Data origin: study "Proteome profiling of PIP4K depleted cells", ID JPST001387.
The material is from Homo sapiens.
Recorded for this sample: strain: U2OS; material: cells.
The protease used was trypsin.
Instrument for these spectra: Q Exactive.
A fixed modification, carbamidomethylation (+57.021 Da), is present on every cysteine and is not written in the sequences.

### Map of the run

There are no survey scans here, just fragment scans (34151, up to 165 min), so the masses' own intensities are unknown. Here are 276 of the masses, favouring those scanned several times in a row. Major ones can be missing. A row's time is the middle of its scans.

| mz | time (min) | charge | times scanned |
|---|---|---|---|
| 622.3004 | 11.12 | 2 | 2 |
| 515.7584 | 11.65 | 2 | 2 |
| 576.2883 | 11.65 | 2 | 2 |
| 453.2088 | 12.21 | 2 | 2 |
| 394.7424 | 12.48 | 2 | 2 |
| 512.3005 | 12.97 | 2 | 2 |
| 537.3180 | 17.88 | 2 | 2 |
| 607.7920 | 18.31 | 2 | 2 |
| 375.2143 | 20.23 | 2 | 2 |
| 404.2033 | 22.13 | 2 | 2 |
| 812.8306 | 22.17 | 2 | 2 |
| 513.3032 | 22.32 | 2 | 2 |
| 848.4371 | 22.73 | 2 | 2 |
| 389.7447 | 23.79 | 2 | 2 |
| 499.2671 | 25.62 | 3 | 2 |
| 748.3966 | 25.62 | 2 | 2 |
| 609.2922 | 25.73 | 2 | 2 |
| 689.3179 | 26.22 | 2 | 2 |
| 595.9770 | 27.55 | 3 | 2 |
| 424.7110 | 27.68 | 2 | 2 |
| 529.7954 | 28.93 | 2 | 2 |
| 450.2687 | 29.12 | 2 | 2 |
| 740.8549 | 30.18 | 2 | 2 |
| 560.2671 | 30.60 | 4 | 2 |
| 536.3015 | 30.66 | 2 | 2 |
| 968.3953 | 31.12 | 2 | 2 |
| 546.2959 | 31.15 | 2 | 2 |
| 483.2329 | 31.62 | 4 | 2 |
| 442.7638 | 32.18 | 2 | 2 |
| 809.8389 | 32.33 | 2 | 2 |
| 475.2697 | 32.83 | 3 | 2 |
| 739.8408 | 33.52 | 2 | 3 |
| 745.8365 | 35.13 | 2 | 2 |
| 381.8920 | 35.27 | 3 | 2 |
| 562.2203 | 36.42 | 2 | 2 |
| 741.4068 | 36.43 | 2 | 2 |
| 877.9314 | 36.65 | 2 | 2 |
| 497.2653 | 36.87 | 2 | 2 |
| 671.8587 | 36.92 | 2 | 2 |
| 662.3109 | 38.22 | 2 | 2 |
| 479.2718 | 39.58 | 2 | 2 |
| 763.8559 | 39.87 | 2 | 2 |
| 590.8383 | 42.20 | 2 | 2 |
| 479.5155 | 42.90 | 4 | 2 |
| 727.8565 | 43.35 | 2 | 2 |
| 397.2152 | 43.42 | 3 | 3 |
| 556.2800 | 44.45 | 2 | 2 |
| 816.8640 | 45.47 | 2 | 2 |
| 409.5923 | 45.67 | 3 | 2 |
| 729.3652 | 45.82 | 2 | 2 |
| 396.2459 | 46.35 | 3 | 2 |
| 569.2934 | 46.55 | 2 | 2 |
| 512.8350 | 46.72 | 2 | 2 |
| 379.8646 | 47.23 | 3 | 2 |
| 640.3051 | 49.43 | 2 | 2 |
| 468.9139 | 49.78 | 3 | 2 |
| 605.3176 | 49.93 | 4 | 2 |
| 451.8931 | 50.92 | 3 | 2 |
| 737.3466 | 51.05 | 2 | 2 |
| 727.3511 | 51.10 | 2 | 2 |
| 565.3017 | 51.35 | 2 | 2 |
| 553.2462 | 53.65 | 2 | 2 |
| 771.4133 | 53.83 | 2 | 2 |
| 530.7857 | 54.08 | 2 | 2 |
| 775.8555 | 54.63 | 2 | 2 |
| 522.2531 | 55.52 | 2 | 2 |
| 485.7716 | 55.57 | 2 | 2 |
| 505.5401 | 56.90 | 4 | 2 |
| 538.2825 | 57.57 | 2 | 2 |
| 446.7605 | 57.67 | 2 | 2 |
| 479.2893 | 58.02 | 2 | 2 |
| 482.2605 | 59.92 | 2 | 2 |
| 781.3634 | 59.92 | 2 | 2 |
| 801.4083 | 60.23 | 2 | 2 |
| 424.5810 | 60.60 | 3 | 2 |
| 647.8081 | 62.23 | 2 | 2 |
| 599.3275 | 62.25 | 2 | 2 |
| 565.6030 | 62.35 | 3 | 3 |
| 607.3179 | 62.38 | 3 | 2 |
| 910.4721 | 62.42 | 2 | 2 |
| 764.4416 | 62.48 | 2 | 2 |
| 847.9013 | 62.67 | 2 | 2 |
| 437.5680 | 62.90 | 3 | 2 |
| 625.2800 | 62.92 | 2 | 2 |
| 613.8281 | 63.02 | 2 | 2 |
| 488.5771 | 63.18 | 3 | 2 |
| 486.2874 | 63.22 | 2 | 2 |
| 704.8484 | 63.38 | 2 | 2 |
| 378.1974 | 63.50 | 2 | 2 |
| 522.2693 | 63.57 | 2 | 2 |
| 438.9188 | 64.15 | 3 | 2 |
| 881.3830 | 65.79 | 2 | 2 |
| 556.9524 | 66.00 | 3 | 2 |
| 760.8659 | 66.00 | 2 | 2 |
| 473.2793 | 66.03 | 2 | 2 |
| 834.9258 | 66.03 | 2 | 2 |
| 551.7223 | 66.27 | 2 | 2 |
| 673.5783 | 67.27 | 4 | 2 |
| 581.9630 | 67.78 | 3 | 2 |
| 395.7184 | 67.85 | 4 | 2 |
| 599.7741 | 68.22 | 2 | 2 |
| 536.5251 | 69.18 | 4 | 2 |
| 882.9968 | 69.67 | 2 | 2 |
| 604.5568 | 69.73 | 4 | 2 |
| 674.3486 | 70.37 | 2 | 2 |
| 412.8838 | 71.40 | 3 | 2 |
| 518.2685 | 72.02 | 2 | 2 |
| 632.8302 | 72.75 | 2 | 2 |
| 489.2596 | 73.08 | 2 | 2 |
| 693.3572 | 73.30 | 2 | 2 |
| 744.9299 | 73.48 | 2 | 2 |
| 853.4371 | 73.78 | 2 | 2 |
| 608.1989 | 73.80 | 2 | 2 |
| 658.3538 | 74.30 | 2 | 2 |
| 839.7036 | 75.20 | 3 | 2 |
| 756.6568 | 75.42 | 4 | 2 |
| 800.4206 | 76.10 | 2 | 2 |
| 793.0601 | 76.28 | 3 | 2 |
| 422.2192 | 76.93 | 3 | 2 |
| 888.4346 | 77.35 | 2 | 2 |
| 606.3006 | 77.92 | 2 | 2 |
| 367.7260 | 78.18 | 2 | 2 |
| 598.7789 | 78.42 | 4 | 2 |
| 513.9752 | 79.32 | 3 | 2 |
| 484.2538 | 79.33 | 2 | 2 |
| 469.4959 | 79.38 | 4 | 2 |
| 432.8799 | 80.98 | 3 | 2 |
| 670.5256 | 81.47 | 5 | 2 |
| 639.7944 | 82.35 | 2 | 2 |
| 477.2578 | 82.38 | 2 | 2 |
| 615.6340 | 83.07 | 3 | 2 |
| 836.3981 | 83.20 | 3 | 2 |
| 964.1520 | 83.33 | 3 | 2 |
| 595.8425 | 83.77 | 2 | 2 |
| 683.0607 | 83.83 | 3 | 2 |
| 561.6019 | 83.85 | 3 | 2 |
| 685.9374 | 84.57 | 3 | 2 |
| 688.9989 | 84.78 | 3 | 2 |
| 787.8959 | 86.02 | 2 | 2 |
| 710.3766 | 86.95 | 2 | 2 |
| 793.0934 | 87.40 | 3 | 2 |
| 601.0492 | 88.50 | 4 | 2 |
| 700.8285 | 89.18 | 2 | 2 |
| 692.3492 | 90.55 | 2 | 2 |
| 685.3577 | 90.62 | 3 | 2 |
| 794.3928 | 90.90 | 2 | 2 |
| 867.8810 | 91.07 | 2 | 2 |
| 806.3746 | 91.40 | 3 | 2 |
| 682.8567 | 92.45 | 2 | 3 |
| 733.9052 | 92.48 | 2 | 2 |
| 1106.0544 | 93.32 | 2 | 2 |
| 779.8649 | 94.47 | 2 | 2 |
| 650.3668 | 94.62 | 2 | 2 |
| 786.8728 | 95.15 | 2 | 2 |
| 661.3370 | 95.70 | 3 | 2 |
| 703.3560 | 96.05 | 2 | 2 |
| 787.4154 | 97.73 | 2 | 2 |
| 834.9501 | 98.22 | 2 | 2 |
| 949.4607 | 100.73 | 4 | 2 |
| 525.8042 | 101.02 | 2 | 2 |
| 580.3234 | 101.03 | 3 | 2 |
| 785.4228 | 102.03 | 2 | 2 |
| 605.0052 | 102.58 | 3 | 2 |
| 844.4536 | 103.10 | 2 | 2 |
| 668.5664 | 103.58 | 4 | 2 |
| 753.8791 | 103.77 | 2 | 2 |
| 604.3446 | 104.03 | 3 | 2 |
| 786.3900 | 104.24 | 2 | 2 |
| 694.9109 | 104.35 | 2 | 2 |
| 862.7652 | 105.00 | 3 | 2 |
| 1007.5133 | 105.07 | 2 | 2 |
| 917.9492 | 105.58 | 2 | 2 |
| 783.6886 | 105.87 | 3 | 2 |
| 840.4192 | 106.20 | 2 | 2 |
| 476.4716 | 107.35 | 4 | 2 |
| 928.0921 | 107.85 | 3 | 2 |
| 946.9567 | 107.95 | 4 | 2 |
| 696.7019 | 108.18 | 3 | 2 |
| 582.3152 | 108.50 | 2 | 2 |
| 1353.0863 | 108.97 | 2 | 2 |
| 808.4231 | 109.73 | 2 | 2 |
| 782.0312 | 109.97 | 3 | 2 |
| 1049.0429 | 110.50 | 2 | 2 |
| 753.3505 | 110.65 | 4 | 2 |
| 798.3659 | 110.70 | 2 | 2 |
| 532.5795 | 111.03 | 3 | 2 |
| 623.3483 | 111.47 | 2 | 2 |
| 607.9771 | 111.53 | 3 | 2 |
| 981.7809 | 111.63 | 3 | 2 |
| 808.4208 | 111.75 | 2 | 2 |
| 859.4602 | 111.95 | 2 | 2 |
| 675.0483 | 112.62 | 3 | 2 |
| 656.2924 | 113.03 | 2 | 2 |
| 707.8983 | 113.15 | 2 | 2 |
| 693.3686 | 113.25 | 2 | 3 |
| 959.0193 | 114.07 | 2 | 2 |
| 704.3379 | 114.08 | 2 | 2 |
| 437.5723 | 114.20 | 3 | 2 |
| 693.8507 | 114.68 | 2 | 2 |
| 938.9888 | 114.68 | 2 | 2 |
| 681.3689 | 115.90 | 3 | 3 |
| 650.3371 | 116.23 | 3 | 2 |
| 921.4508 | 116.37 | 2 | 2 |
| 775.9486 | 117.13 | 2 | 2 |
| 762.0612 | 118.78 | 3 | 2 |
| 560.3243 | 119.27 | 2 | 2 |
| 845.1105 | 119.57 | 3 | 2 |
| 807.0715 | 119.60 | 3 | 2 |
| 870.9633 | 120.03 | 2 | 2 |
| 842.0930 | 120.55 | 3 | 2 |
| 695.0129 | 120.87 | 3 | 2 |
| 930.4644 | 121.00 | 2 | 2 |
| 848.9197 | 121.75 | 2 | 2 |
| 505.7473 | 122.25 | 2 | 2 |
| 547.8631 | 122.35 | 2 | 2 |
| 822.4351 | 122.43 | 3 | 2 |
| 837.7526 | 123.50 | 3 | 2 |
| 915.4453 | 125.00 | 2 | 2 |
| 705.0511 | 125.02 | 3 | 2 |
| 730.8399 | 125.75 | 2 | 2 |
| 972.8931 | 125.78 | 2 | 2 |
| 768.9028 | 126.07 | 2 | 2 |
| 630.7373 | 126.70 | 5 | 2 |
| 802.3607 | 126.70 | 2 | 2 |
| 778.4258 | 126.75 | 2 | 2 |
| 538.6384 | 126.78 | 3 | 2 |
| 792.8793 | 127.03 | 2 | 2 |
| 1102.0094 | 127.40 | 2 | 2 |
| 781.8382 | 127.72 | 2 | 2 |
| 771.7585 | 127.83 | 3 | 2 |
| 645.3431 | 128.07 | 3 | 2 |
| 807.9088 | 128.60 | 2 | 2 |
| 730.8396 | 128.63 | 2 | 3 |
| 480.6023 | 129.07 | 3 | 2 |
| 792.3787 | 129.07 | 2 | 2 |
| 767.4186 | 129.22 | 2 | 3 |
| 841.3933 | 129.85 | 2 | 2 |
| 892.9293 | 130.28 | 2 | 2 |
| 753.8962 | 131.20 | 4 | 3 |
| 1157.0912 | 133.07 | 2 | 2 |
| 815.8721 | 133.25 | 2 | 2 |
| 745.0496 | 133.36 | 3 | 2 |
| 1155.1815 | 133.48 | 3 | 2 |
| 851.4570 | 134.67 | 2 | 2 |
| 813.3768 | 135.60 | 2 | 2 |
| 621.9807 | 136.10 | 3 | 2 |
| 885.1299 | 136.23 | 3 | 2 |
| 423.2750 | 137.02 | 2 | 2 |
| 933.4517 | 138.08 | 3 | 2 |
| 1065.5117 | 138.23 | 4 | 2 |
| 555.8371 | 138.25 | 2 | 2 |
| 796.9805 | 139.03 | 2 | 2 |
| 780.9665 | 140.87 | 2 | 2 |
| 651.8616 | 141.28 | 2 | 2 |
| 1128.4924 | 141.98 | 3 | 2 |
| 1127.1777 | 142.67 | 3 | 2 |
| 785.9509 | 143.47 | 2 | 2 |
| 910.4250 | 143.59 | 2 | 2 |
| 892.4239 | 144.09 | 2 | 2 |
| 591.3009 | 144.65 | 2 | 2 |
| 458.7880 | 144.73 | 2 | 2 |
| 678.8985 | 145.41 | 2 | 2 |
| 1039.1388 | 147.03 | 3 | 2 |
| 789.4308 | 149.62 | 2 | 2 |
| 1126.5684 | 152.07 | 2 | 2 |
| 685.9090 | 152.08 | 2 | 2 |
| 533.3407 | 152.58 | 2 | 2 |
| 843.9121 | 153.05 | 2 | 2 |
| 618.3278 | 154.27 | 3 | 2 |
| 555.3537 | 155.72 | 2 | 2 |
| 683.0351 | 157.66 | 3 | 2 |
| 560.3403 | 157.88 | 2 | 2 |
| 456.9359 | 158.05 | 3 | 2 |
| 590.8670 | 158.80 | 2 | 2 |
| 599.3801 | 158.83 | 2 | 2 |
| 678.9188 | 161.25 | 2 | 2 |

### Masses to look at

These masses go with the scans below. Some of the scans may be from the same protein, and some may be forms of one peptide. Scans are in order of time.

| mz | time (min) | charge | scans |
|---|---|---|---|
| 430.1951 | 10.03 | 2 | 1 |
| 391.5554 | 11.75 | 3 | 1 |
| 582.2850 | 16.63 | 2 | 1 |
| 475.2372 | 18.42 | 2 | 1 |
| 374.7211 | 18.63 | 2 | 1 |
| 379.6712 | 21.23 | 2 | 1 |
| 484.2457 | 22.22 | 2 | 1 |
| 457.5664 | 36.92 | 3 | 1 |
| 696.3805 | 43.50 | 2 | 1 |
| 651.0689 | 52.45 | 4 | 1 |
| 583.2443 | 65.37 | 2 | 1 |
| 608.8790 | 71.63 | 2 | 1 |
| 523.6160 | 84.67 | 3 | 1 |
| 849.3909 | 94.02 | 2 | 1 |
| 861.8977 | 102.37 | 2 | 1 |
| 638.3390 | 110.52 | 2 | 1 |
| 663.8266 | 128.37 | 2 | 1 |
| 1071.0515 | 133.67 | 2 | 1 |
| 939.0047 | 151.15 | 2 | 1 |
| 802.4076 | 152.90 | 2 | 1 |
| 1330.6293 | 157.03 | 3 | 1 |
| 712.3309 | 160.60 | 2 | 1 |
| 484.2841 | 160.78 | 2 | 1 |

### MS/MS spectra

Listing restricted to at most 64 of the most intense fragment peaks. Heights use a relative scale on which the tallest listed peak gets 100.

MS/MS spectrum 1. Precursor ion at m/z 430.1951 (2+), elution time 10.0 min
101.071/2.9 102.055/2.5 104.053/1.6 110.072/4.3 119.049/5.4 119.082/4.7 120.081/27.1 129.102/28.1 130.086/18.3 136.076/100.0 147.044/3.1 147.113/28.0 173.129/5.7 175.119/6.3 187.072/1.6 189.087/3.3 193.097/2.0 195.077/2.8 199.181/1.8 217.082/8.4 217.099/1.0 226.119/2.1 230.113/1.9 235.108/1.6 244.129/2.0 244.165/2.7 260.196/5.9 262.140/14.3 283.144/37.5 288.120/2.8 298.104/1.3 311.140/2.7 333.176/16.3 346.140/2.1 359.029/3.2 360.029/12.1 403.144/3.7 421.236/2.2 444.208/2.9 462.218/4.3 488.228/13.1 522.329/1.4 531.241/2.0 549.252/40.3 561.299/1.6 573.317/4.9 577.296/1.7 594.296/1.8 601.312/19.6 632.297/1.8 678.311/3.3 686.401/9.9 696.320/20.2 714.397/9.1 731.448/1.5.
Annotated peaks: 147.113 (y1+ +K), 262.140 (y2+ +D), 333.176 (y3+ +A), 462.218 (y4+ +E), 549.252 (y5+ +S), 696.320 (y6+ +F), 311.140 (b2+ +YF), 129.102 (y1-H2O+), 130.086 (y1-NH3+), 244.129 (y2-H2O+), 444.208 (y4-H2O+), 531.241 (y5-H2O+), 678.311 (y6-H2O+), 283.144 (a2+), 187.072 (internal AD), 189.087 (internal SE-CO), 217.082 (internal SE), 217.099 (internal FS-H2O), 235.108 (internal FS), 288.120 (internal SEA), 403.144 (internal SEAD), 102.055 (imm E), 120.081 (imm F), 136.076 (imm Y)
Peptide candidates:
- YFSEADK, 99%

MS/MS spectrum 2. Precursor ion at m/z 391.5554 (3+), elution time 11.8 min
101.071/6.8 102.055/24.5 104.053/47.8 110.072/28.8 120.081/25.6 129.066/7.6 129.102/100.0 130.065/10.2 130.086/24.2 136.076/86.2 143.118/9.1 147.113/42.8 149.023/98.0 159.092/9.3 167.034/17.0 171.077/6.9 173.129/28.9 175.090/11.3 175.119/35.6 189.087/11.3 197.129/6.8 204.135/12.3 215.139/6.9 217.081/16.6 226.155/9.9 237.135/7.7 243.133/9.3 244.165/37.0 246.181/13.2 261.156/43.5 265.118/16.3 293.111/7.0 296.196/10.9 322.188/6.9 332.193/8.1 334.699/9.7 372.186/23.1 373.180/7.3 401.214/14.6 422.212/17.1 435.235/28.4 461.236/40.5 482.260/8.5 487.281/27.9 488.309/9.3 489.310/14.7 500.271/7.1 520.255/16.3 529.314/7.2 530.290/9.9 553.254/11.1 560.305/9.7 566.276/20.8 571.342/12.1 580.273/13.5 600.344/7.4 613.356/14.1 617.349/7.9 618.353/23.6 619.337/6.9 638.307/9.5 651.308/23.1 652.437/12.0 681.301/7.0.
Annotated peaks: 147.113 (y1+ +K), 204.135 (y2+ +G), 261.156 (y3+ +G), 461.236 (y5+ +AE), 560.305 (y6+ +V), 530.290 (y10++), 613.356 (b5+), 129.102 (y1-H2O+), 130.086 (y1-NH3+), 372.186 (y4-H2O+), 102.055 (imm E)
Peptide candidates:
- LKELEVAEGGK, 98%

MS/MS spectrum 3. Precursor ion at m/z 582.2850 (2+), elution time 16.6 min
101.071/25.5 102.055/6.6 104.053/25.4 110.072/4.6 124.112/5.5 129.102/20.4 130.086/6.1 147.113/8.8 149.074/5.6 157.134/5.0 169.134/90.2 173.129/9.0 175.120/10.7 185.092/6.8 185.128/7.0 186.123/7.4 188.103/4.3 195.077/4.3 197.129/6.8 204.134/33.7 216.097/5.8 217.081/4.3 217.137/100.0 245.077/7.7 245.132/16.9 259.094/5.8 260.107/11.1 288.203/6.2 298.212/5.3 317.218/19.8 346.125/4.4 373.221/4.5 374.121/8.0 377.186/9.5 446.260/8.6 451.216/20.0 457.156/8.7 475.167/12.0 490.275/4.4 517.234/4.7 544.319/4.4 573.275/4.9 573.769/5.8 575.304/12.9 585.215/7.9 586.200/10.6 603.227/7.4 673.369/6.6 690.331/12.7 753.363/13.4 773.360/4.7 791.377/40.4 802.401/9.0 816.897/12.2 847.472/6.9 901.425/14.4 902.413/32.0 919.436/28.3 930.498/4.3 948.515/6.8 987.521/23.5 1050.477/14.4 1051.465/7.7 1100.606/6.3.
Annotated peaks: 147.113 (y1+ +K), 204.134 (y2+ +G), 317.218 (y3+ +I), 446.260 (y4+ +E), 575.304 (y5+ +E), 690.331 (y6+ +D), 791.377 (y7+ +T), 919.436 (y8+ +Q), 1050.477 (y9+ +M), 245.132 (b2+ +IM), 129.102 (y1-H2O+), 130.086 (y1-NH3+), 186.123 (y2-H2O+), 773.360 (y7-H2O+), 901.425 (y8-H2O+), 902.413 (y8-NH3+), 451.216 (y8-H2O++), 517.234 (y9-NH3++), 217.137 (a2+), 573.275 (precursor-H2O++), 573.769 (precursor-NH3++), 217.081 (internal TD), 245.077 (internal DE), 259.094 (internal EE), 260.107 (internal MQ), 346.125 (internal TDE), 374.121 (internal DEE), 475.167 (internal TDEE), 101.071 (imm Q), 102.055 (imm E), 104.053 (imm M)
Peptide candidates:
- IMQTDEEIGK, 99%
Likely co-fragmented peptide: LSDDNTIGKEEIQQR (3+), giving 175.120 (y1+), 544.319 (y4+), 802.401 (y6+), 930.498 (y7+), 987.521 (y8+), 1100.606 (y9+)

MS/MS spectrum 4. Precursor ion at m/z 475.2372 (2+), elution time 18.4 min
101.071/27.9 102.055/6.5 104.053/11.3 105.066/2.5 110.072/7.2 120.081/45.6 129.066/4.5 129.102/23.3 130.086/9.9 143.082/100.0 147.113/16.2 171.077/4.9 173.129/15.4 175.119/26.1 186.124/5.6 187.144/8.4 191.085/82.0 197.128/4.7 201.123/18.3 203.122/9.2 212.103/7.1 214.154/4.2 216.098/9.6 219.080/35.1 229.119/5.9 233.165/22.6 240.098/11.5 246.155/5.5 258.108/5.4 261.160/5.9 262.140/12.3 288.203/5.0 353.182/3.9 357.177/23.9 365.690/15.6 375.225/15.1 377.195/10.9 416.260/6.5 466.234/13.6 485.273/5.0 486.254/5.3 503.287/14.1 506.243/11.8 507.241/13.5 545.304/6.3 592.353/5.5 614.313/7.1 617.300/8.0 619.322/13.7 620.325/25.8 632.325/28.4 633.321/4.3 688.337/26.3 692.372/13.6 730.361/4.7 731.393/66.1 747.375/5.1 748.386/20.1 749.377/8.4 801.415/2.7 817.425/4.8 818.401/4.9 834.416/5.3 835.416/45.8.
Annotated peaks: 147.113 (y1+ +K), 262.140 (y2+ +D), 375.225 (y3+ +L), 503.287 (y4+ +Q), 632.325 (y5+ +E), 731.393 (y6+ +V), 219.080 (b2+ +SM), 688.337 (b6+), 129.102 (y1-H2O+), 130.086 (y1-NH3+), 485.273 (y4-H2O+), 486.254 (y4-NH3+), 614.313 (y5-H2O+), 191.085 (a2+), 466.234 (precursor-H2O++), 357.177 (internal VEQ), 101.071 (imm Q), 102.055 (imm E), 104.053 (imm M)
Peptide candidates:
- SMVEQLDK, 99%
Likely co-fragmented peptide: ISQLEMAR (2+), giving 175.119 (y1+), 201.123 (b2+), 246.155 (y2+), 377.195 (y3+), 506.243 (y4+), 619.322 (y5+), 834.416 (y7+)

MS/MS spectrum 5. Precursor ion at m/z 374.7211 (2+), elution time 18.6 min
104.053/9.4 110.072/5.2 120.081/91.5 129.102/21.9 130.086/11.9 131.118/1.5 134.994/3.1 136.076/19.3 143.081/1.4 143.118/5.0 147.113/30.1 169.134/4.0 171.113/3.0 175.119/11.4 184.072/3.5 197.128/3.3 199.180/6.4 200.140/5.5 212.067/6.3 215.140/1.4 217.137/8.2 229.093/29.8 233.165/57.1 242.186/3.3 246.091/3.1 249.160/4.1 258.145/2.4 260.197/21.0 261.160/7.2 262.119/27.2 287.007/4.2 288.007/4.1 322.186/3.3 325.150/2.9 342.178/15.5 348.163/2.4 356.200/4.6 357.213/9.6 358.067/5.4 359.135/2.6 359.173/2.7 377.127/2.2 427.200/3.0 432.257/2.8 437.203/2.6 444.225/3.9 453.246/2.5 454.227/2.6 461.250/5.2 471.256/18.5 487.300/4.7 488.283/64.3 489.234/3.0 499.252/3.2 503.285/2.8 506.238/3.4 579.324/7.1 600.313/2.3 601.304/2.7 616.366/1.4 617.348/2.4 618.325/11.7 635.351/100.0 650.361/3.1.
Annotated peaks: 147.113 (y1+ +K), 261.160 (b2+ +FL), 488.283 (b5+ +GIG), 129.102 (y1-H2O+), 130.086 (y1-NH3+), 471.256 (y5-NH3+), 233.165 (a2+), 342.178 (internal GIGN), 120.081 (imm F)
Peptide candidates:
- FLGIGNK, 55%
- LFGIGNK, 25%

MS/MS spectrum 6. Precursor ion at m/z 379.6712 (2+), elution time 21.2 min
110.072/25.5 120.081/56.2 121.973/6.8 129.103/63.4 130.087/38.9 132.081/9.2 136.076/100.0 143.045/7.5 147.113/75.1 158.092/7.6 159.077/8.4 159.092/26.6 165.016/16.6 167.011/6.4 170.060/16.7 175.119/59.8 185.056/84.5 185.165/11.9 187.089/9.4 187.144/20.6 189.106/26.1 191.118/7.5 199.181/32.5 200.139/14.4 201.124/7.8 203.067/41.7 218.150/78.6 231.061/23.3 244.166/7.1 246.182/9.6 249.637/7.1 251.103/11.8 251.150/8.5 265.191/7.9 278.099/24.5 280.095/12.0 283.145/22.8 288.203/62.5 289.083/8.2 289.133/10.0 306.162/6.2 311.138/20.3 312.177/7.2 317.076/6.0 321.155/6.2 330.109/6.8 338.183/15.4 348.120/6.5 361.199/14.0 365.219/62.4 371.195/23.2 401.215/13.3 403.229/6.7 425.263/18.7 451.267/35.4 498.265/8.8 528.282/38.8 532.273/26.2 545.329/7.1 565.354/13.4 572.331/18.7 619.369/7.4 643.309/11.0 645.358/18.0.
Annotated peaks: none made
Peptide candidates: unknown

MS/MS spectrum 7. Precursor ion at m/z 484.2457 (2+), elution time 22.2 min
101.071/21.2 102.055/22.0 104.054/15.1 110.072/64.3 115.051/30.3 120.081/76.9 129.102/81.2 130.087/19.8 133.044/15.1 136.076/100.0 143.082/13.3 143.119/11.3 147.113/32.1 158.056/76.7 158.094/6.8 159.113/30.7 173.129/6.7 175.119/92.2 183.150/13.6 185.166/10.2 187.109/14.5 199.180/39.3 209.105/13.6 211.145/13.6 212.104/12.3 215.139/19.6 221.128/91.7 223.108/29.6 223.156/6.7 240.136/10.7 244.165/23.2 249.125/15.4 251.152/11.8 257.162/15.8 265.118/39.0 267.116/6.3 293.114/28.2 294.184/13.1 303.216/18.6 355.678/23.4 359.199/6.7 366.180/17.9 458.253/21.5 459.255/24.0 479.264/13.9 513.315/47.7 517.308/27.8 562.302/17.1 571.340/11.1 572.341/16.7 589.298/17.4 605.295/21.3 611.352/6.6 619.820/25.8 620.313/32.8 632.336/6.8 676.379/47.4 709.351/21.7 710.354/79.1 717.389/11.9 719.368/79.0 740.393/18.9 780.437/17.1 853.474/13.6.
Annotated peaks: 175.119 (y1+ +R), 517.308 (y5+), 632.336 (y6+ +D), 719.368 (y7+ +S), 249.125 (b2+ +TF), 158.094 (y1-NH3+), 221.128 (a2+), 120.081 (imm F)
Peptide candidates:
- TFSDGLATR, 99%

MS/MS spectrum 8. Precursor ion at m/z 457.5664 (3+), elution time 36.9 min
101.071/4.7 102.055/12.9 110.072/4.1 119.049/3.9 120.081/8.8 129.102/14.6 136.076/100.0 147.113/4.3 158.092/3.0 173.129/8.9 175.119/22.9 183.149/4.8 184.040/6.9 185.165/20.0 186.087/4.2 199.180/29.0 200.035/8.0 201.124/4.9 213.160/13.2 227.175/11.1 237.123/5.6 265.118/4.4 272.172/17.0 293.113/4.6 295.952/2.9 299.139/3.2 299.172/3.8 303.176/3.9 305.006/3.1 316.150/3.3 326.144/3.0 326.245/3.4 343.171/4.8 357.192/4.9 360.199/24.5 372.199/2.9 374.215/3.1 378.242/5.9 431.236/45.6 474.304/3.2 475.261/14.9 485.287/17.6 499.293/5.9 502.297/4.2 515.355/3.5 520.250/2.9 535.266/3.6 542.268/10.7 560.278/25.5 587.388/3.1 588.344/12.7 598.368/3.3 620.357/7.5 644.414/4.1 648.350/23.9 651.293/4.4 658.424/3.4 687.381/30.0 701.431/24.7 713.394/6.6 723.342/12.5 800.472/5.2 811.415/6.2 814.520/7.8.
Annotated peaks: 175.119 (y1+ +R), 303.176 (y2+ +Q), 360.199 (y3+ +G), 431.236 (y4+ +A), 560.278 (y5+ +E), 723.342 (y6+ +Y), 372.199 (b3+ +KGW), 485.287 (b4+ +L), 648.350 (b5+ +Y), 811.415 (b6+ +Y), 158.092 (y1-NH3+), 343.171 (y3-NH3+), 542.268 (y5-H2O+), 620.357 (a5+), 186.087 (internal GQ), 265.118 (internal YE-CO), 293.113 (internal YE), 357.192 (internal GWL), 101.071 (imm Q), 102.055 (imm E), 136.076 (imm Y)
Peptide candidates:
- KGWLYYEAGQR, 99%

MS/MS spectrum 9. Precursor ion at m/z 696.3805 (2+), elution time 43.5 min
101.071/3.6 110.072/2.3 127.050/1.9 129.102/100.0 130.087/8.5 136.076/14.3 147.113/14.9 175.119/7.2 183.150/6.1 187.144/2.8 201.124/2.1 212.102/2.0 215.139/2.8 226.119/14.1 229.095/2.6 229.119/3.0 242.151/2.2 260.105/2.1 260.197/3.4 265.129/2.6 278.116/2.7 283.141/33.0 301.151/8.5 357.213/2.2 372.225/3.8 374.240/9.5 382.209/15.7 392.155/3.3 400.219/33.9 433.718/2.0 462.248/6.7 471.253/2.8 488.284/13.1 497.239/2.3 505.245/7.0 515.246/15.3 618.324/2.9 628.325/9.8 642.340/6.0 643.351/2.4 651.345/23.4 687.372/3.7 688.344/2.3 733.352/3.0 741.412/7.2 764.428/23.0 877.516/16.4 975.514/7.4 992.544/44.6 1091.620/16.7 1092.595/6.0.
Annotated peaks: 147.113 (y1+ +K), 260.197 (y2+ +I), 374.240 (y3+ +N), 488.284 (y4+ +N), 651.345 (y5+ +Y), 764.428 (y6+ +L), 877.516 (y7+ +I), 992.544 (y8+ +D), 1091.620 (y9+ +V), 301.151 (b3+ +GDK), 400.219 (b4+ +V), 515.246 (b5+ +D), 628.325 (b6+ +I), 741.412 (b7+ +L), 129.102 (y1-H2O+), 130.087 (y1-NH3+), 357.213 (y3-NH3+), 471.253 (y4-NH3+), 975.514 (y8-NH3+), 283.141 (b3-H2O+), 382.209 (b4-H2O+), 497.239 (b5-H2O+), 372.225 (a4+), 687.372 (precursor-H2O++), 201.124 (internal DI-CO), 229.095 (internal NN), 229.119 (internal DI), 278.116 (internal YN), 392.155 (internal YNN), 136.076 (imm Y)
Peptide candidates:
- GDKVDILYNNIK, 99%

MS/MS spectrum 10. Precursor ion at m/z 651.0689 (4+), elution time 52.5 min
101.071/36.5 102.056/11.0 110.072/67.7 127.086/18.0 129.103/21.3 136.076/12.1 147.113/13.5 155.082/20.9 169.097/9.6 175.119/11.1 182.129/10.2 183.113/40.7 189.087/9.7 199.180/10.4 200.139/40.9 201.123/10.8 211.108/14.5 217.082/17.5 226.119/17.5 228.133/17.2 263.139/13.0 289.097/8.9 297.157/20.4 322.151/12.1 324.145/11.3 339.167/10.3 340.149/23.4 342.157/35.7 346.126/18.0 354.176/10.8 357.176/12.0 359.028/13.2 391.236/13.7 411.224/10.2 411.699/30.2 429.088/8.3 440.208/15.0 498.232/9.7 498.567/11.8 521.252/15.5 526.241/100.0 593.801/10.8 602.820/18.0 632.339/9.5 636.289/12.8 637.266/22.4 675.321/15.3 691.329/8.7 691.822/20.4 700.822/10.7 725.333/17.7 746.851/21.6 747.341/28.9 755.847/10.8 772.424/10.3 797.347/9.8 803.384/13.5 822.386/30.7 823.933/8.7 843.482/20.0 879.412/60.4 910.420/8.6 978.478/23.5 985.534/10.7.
Annotated peaks: 342.157 (y2+ +HW), 526.241 (y4+ +PS), 725.333 (y6+ +AQ), 822.386 (y7+ +P), 411.699 (y7++), 879.412 (y8+ +G), 440.208 (y8++), 978.478 (y9+ +V), 228.133 (b2+ +QV), 357.176 (b3+ +E), 691.822 (b12++), 755.847 (b13++ +Q), 324.145 (y2-H2O+), 636.289 (y5-H2O+), 637.266 (y5-NH3+), 211.108 (b2-NH3+), 339.167 (b3-H2O+), 340.149 (b3-NH3+), 746.851 (b13-H2O++), 747.341 (b13-NH3++), 803.384 (b14-H2O++), 101.071 (a1+), 200.139 (a2+), 127.086 (internal GP-CO), 155.082 (internal GP), 169.097 (internal PA), 183.113 (internal VT-H2O), 201.123 (internal VT), 226.119 (internal QP), 289.097 (internal CQ), 297.157 (internal PAQ), 322.151 (internal PSH), 354.176 (internal GPAQ), 102.056 (imm E), 110.072 (imm H)
Peptide candidates:
- QVEVTVHKGDECQLVGPAQPSHW, 90%

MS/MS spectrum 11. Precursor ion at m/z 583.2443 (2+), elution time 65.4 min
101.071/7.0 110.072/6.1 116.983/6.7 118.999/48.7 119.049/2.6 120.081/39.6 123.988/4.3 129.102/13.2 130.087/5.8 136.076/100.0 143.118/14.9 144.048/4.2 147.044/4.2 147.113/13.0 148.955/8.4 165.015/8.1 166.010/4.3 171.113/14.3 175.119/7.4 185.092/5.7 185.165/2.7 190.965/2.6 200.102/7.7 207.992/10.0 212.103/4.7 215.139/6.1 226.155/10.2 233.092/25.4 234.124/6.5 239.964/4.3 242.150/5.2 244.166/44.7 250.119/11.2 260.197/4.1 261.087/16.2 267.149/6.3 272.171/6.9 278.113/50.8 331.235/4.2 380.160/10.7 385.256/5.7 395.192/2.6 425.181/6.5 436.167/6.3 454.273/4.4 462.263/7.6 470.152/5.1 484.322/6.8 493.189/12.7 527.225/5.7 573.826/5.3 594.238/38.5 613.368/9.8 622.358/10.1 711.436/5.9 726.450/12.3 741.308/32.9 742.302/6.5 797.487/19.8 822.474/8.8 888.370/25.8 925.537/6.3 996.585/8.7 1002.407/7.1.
Annotated peaks: none made
Peptide candidates: no confident match

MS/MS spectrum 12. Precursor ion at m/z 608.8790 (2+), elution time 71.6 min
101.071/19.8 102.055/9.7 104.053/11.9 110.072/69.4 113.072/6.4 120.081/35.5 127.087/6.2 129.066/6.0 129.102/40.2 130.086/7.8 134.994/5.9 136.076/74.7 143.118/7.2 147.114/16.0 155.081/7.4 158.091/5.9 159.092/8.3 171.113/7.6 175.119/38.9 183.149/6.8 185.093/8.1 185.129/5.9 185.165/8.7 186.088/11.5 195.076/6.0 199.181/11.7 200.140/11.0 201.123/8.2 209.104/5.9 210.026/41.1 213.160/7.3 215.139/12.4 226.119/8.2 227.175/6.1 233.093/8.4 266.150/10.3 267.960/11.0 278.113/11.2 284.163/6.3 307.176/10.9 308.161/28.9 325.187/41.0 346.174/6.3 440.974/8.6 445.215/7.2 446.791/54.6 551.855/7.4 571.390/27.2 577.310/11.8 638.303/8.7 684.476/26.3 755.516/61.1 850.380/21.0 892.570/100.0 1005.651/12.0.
Annotated peaks: 175.119 (y1+ +R), 571.390 (y5+), 684.476 (y6+ +I), 755.516 (y7+ +A), 892.570 (y8+ +H), 446.791 (y8++), 1005.651 (y9+ +I), 551.855 (y10++ +P), 325.187 (b3+ +NPI), 158.091 (y1-NH3+), 195.076 (b2-NH3+), 307.176 (b3-H2O+), 308.161 (b3-NH3+), 445.215 (b4-NH3+), 143.118 (internal IG-CO), 171.113 (internal IG), 185.129 (internal AI), 199.181 (internal LL-CO), 209.104 (internal HA), 227.175 (internal LL), 110.072 (imm H)
Peptide candidates:
- NPIHAIGLLIR, 99%

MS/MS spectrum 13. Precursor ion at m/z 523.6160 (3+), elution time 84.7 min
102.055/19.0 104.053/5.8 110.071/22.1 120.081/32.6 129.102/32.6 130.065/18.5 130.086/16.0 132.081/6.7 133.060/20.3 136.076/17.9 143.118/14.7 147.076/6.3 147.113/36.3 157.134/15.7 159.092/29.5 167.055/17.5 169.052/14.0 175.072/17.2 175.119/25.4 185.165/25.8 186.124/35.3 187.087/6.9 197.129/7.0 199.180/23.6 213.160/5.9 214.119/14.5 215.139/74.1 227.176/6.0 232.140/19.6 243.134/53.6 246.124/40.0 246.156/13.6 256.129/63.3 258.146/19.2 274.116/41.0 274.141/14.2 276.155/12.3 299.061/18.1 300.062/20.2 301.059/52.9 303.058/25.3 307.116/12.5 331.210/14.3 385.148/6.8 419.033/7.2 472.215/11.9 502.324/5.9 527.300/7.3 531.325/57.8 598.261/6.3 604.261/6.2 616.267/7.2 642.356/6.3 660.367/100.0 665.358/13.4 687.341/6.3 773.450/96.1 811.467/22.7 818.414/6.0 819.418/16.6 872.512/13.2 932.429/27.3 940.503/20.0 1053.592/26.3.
Annotated peaks: 147.113 (y1+ +K), 276.155 (y2+ +E), 502.324 (y4+ +LL), 811.467 (y7+ +THA), 940.503 (y8+ +E), 1053.592 (y9+ +L), 527.300 (y9++), 243.134 (b2+ +IE), 129.102 (y1-H2O+), 130.086 (y1-NH3+), 258.146 (y2-H2O+), 215.139 (a2+), 102.055 (imm E), 110.071 (imm H), 159.092 (imm W)
Peptide candidates:
- IESWLETHALLEK, 99%
Likely co-fragmented peptide: SSVLESLVGR (2+), giving 175.072 (b2+), 175.119 (y1+), 232.140 (y2+), 274.141 (b3+), 331.210 (y3+), 531.325 (y5+), 660.367 (y6+), 773.450 (y7+)

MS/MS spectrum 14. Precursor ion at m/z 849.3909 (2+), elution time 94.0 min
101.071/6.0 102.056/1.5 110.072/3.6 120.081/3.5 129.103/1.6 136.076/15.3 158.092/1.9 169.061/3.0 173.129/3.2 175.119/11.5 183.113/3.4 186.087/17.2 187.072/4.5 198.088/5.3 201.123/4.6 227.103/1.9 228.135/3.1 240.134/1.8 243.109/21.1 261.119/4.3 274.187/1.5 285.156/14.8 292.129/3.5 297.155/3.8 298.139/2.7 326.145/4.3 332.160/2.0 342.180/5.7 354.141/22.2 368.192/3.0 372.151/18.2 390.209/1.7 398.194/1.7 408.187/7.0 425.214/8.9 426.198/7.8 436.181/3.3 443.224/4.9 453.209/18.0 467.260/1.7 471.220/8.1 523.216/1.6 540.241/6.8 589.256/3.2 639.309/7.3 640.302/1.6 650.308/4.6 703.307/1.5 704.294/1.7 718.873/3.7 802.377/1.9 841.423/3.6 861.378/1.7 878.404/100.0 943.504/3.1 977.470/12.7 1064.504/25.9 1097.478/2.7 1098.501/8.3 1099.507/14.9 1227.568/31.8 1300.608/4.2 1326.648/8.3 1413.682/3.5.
Annotated peaks: 175.119 (y1+ +R), 274.187 (y2+ +V), 650.308 (y6+), 878.404 (y8+ +PM), 977.470 (y9+ +V), 1064.504 (y10+ +S), 1227.568 (y11+ +Y), 1326.648 (y12+ +V), 187.072 (b2+ +EG), 372.151 (b4+ +GQ), 471.220 (b5+ +V), 158.092 (y1-NH3+), 861.378 (y8-NH3+), 169.061 (b2-H2O+), 354.141 (b4-H2O+), 453.209 (b5-H2O+), 703.307 (b7-H2O+), 704.294 (b7-NH3+), 802.377 (b8-H2O+), 102.056 (a1+), 443.224 (a5+), 186.087 (internal GQ), 228.135 (internal QV), 243.109 (internal GGQ), 285.156 (internal GQV), 342.180 (internal GGQV), 101.071 (imm Q), 136.076 (imm Y)
Peptide candidates:
- EGGQVYSVPMGGMMVR, 99%

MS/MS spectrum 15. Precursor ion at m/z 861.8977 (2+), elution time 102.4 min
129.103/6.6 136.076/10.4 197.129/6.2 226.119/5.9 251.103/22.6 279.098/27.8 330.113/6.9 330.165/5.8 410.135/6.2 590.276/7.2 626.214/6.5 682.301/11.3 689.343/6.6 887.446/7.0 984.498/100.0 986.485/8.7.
Annotated peaks: 590.276 (y6+), 689.343 (y7+ +V), 887.446 (y9+ +PT), 984.498 (y10+ +P), 279.098 (b2+ +DY), 410.135 (b3+ +M), 626.214 (b5+ +DT), 129.103 (y1-H2O+), 251.103 (a2+), 330.165 (internal DTL), 136.076 (imm Y)
Peptide candidates:
- DYMDTLPPTVGDDVGK, 90%

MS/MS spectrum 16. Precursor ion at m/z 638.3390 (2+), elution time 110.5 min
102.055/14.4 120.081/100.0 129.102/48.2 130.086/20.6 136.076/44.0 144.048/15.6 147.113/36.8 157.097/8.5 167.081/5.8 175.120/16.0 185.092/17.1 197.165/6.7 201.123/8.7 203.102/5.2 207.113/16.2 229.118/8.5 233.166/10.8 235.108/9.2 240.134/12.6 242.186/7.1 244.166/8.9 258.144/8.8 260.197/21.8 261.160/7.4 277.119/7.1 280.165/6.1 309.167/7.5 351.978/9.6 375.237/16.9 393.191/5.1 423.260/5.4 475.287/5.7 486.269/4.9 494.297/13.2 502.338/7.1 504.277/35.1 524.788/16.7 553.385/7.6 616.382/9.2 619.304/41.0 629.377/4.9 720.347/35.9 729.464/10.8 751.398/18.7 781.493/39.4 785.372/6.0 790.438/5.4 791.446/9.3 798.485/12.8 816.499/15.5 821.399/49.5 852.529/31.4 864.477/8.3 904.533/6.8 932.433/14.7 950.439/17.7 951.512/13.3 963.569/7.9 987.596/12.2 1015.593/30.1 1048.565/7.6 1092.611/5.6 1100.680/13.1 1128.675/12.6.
Annotated peaks: none made
Peptide candidates: unknown

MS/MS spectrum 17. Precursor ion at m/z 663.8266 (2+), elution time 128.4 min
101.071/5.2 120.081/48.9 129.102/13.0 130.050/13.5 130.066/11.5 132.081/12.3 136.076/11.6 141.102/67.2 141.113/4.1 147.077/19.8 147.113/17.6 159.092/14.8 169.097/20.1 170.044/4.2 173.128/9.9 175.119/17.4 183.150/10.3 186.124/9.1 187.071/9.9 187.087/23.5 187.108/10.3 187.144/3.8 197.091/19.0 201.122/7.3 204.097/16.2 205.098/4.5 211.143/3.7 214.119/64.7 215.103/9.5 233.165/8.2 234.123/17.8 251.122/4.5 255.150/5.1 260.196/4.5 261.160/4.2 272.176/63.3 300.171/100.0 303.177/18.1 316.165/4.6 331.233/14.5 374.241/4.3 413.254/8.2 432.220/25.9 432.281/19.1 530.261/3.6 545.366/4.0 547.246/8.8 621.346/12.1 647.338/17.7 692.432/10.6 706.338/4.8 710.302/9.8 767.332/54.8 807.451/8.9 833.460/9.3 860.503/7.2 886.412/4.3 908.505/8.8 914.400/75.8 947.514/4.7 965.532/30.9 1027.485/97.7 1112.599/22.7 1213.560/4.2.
Annotated peaks: 175.119 (y1+ +R), 303.177 (y2+ +Q), 432.220 (y3+ +E), 547.246 (y4+ +D), 767.332 (y6+ +GY), 914.400 (y7+ +F), 1027.485 (y8+ +L), 1213.560 (y9+ +W), 300.171 (b2+ +LW), 413.254 (b3+ +L), 272.176 (a2+), 205.098 (internal FG), 233.165 (internal LF-CO), 261.160 (internal LF), 101.071 (imm Q), 120.081 (imm F), 136.076 (imm Y), 159.092 (imm W)
Peptide candidates:
- LWLFGYDEQR, 99%
Likely co-fragmented peptide: VNFGTDFLTAIK (2+), giving 147.113 (y1+), 214.119 (b2+), 260.196 (y2+), 331.233 (y3+), 432.281 (y4+), 545.366 (y5+), 692.432 (y6+), 908.505 (y8+), 965.532 (y9+), 1112.599 (y10+)

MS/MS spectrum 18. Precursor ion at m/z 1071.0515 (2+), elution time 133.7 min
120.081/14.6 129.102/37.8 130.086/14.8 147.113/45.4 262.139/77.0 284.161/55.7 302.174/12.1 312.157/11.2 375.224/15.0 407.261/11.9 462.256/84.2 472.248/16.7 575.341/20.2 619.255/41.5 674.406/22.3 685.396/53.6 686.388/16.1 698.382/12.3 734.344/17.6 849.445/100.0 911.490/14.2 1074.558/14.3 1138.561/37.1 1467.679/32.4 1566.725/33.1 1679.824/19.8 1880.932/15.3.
Annotated peaks: 147.113 (y1+ +K), 262.139 (y2+ +D), 375.224 (y3+ +I), 462.256 (y4+ +S), 575.341 (y5+ +I), 674.406 (y6+ +V), 472.248 (b4+), 686.388 (b6+ +IT), 849.445 (b7+ +Y), 1074.558 (b10+ +PAG), 1467.679 (b13+ +FMD), 734.344 (b13++), 129.102 (y1-H2O+), 130.086 (y1-NH3+), 619.255 (internal PAGFMD), 120.081 (imm F)
Peptide candidates:
- VRTDITYPAGFMDVISIDK, 99%

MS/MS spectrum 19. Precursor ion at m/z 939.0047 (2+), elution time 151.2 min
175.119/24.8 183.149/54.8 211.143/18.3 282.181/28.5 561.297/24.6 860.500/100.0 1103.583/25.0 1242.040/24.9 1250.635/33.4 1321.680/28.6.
Annotated peaks: 175.119 (y1+ +R), 860.500 (y7+), 1103.583 (y9+ +NE), 1250.635 (y10+ +F), 1321.680 (y11+ +A), 183.149 (internal PI-CO), 211.143 (internal PI), 282.181 (internal PIA)
Peptide candidates:
- ITMPIAFNEPLSFLQR, 90%

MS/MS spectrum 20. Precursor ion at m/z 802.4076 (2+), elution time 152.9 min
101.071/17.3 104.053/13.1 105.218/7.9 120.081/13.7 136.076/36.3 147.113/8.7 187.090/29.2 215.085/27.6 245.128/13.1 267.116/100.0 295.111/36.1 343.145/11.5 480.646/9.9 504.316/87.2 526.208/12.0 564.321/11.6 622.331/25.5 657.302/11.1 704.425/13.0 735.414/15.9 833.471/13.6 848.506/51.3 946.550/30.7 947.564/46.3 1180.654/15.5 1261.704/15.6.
Annotated peaks: 147.113 (y1+ +K), 504.316 (y4+ +PFL), 704.425 (y6+ +SL), 833.471 (y7+ +E), 946.550 (y8+ +I), 1180.654 (y10+ +SF), 295.111 (b2+ +MY), 267.116 (a2+), 245.128 (internal PF), 104.053 (imm M), 120.081 (imm F), 136.076 (imm Y)
Peptide candidates:
- MYESFIESLPFLK, 99%

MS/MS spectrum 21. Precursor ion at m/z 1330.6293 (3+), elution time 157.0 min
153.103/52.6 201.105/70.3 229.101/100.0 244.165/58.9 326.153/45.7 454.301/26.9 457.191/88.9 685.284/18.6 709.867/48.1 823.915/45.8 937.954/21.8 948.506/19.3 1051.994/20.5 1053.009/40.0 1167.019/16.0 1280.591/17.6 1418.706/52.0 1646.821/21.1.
Annotated peaks: 244.165 (y2+ +PK), 454.301 (y4+ +PL), 948.506 (y8+), 1418.706 (y13+), 709.867 (y13++), 1646.821 (y15+ +PM), 823.915 (y15++), 937.954 (y17++ +PM), 1051.994 (y19++ +PM), 201.105 (internal PM-CO), 229.101 (internal PM), 326.153 (internal PMP), 457.191 (internal PMPM), 685.284 (internal PMPMPM)
Peptide candidates:
- GGSGGFTAPVGGPDGTVPM[+15.9949]PMPMPMPMPSANTPFSYPLPK as its M+1 isotope, 30%
- GGSGGFTAPVGGPDGTVPMPM[+15.9949]PMPMPMPSANTPFSYPLPK as its M+1 isotope, 25%

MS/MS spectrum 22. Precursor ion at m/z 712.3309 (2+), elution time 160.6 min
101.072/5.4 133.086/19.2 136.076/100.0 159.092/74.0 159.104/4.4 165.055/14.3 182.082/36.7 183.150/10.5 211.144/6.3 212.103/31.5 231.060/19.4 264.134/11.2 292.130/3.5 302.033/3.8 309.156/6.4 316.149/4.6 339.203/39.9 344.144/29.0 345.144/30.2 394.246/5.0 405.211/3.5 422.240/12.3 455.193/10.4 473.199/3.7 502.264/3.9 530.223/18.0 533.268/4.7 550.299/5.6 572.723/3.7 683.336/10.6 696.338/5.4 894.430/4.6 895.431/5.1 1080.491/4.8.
Annotated peaks: 182.082 (y1+ +Y), 345.144 (y2+ +Y), 473.199 (y3+ +Q), 683.336 (y5+ +PL), 894.430 (y7+ +PN), 231.060 (b2+ +DD), 344.144 (b3+ +I), 530.223 (b4+ +W), 455.193 (y3-H2O+), 316.149 (a3+), 183.150 (internal PL-CO), 211.144 (internal PL), 212.103 (internal PN), 264.134 (internal QY-CO), 292.130 (internal QY), 309.156 (internal PNP), 339.203 (internal PLQ), 405.211 (internal LQY), 422.240 (internal PNPL), 502.264 (internal PLQY), 550.299 (internal PNPLQ), 101.072 (imm Q), 136.076 (imm Y), 159.092 (imm W), 895.431 (y7+ isotope)
Peptide candidates:
- DDIWPNPLQYY, 80%
- DDLWPNPLQYY, 20%

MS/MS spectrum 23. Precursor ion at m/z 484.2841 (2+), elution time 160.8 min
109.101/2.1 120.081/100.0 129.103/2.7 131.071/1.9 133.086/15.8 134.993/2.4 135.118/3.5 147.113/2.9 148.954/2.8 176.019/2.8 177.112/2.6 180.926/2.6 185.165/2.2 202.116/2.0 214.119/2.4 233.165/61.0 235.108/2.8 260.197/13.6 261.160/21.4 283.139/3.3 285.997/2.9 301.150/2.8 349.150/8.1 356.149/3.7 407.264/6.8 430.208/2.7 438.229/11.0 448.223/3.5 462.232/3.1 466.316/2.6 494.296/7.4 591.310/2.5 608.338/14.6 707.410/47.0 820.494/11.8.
Annotated peaks: 147.113 (y1+ +K), 260.197 (y2+ +L), 407.264 (y3+ +F), 494.296 (y4+ +S), 608.338 (y5+ +N), 707.410 (y6+ +V), 820.494 (y7+ +L), 261.160 (b2+ +FL), 129.103 (y1-H2O+), 591.310 (y5-NH3+), 233.165 (a2+), 214.119 (internal VN), 235.108 (internal SF), 283.139 (internal VNS-H2O), 301.150 (internal VNS), 349.150 (internal NSF), 462.232 (internal NSFL), 120.081 (imm F)
Peptide candidates:
- FLVNSFLK, 99%

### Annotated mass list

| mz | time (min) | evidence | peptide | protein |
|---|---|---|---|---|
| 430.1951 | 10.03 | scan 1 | YFSEADK | IMPDH2 |
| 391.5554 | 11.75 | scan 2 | LKELEVAEGGK | CDC37 |
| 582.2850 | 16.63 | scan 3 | IMQTDEEIGK | DRAP1 |
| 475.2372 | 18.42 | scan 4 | SMVEQLDK | BCCIP |
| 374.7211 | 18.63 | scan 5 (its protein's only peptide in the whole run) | FLGIGNK (uncertain) | SAMD9, if the peptide is right (rests on one peptide) |
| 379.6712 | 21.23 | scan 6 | unlabelled | - |
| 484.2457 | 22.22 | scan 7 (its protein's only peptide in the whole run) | TFSDGLATR | PHLDB1 (rests on one peptide) |
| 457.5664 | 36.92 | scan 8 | KGWLYYEAGQR | PLEC |
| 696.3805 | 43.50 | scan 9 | GDKVDILYNNIK | SUPT16H |
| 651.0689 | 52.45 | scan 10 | QVEVTVHKGDECQLVGPAQPSHW | PLEC |
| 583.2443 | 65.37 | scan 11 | unlabelled | - |
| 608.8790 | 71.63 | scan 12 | NPIHAIGLLIR | NUP160 |
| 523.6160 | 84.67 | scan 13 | IESWLETHALLEK | UBE2O |
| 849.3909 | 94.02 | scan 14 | EGGQVYSVPMGGMMVR | PSMB6 |
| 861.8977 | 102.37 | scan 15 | DYMDTLPPTVGDDVGK | CPSF6 |
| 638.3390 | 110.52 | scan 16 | unlabelled | - |
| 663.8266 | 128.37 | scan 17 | LWLFGYDEQR | ATG3 |
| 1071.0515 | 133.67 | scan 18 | VRTDITYPAGFMDVISIDK | RPS4X |
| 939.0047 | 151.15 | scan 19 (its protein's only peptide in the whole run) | ITMPIAFNEPLSFLQR | OSBPL2 (rests on one peptide) |
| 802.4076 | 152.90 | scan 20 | MYESFIESLPFLK | PRKAR2B |
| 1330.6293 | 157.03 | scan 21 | GGSGGFTAPVGGPDGTVPM[+15.9949]PMPMPMPMPSANTPFSYPLPK as its M+1 isotope (only a guess) | a variant or close relative of IST1, if the peptide is right |
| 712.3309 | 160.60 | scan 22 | DDIWPNPLQYY (I or L uncertain) | SET (or a close relative) |
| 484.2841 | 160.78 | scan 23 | FLVNSFLK | CAPNS1 |

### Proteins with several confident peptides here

- Scans 8 and 10: 2 peptides of Plectin (PLEC, Q15149). These scans cover residues 954-976 and 4513-4523 of its 4684 residues.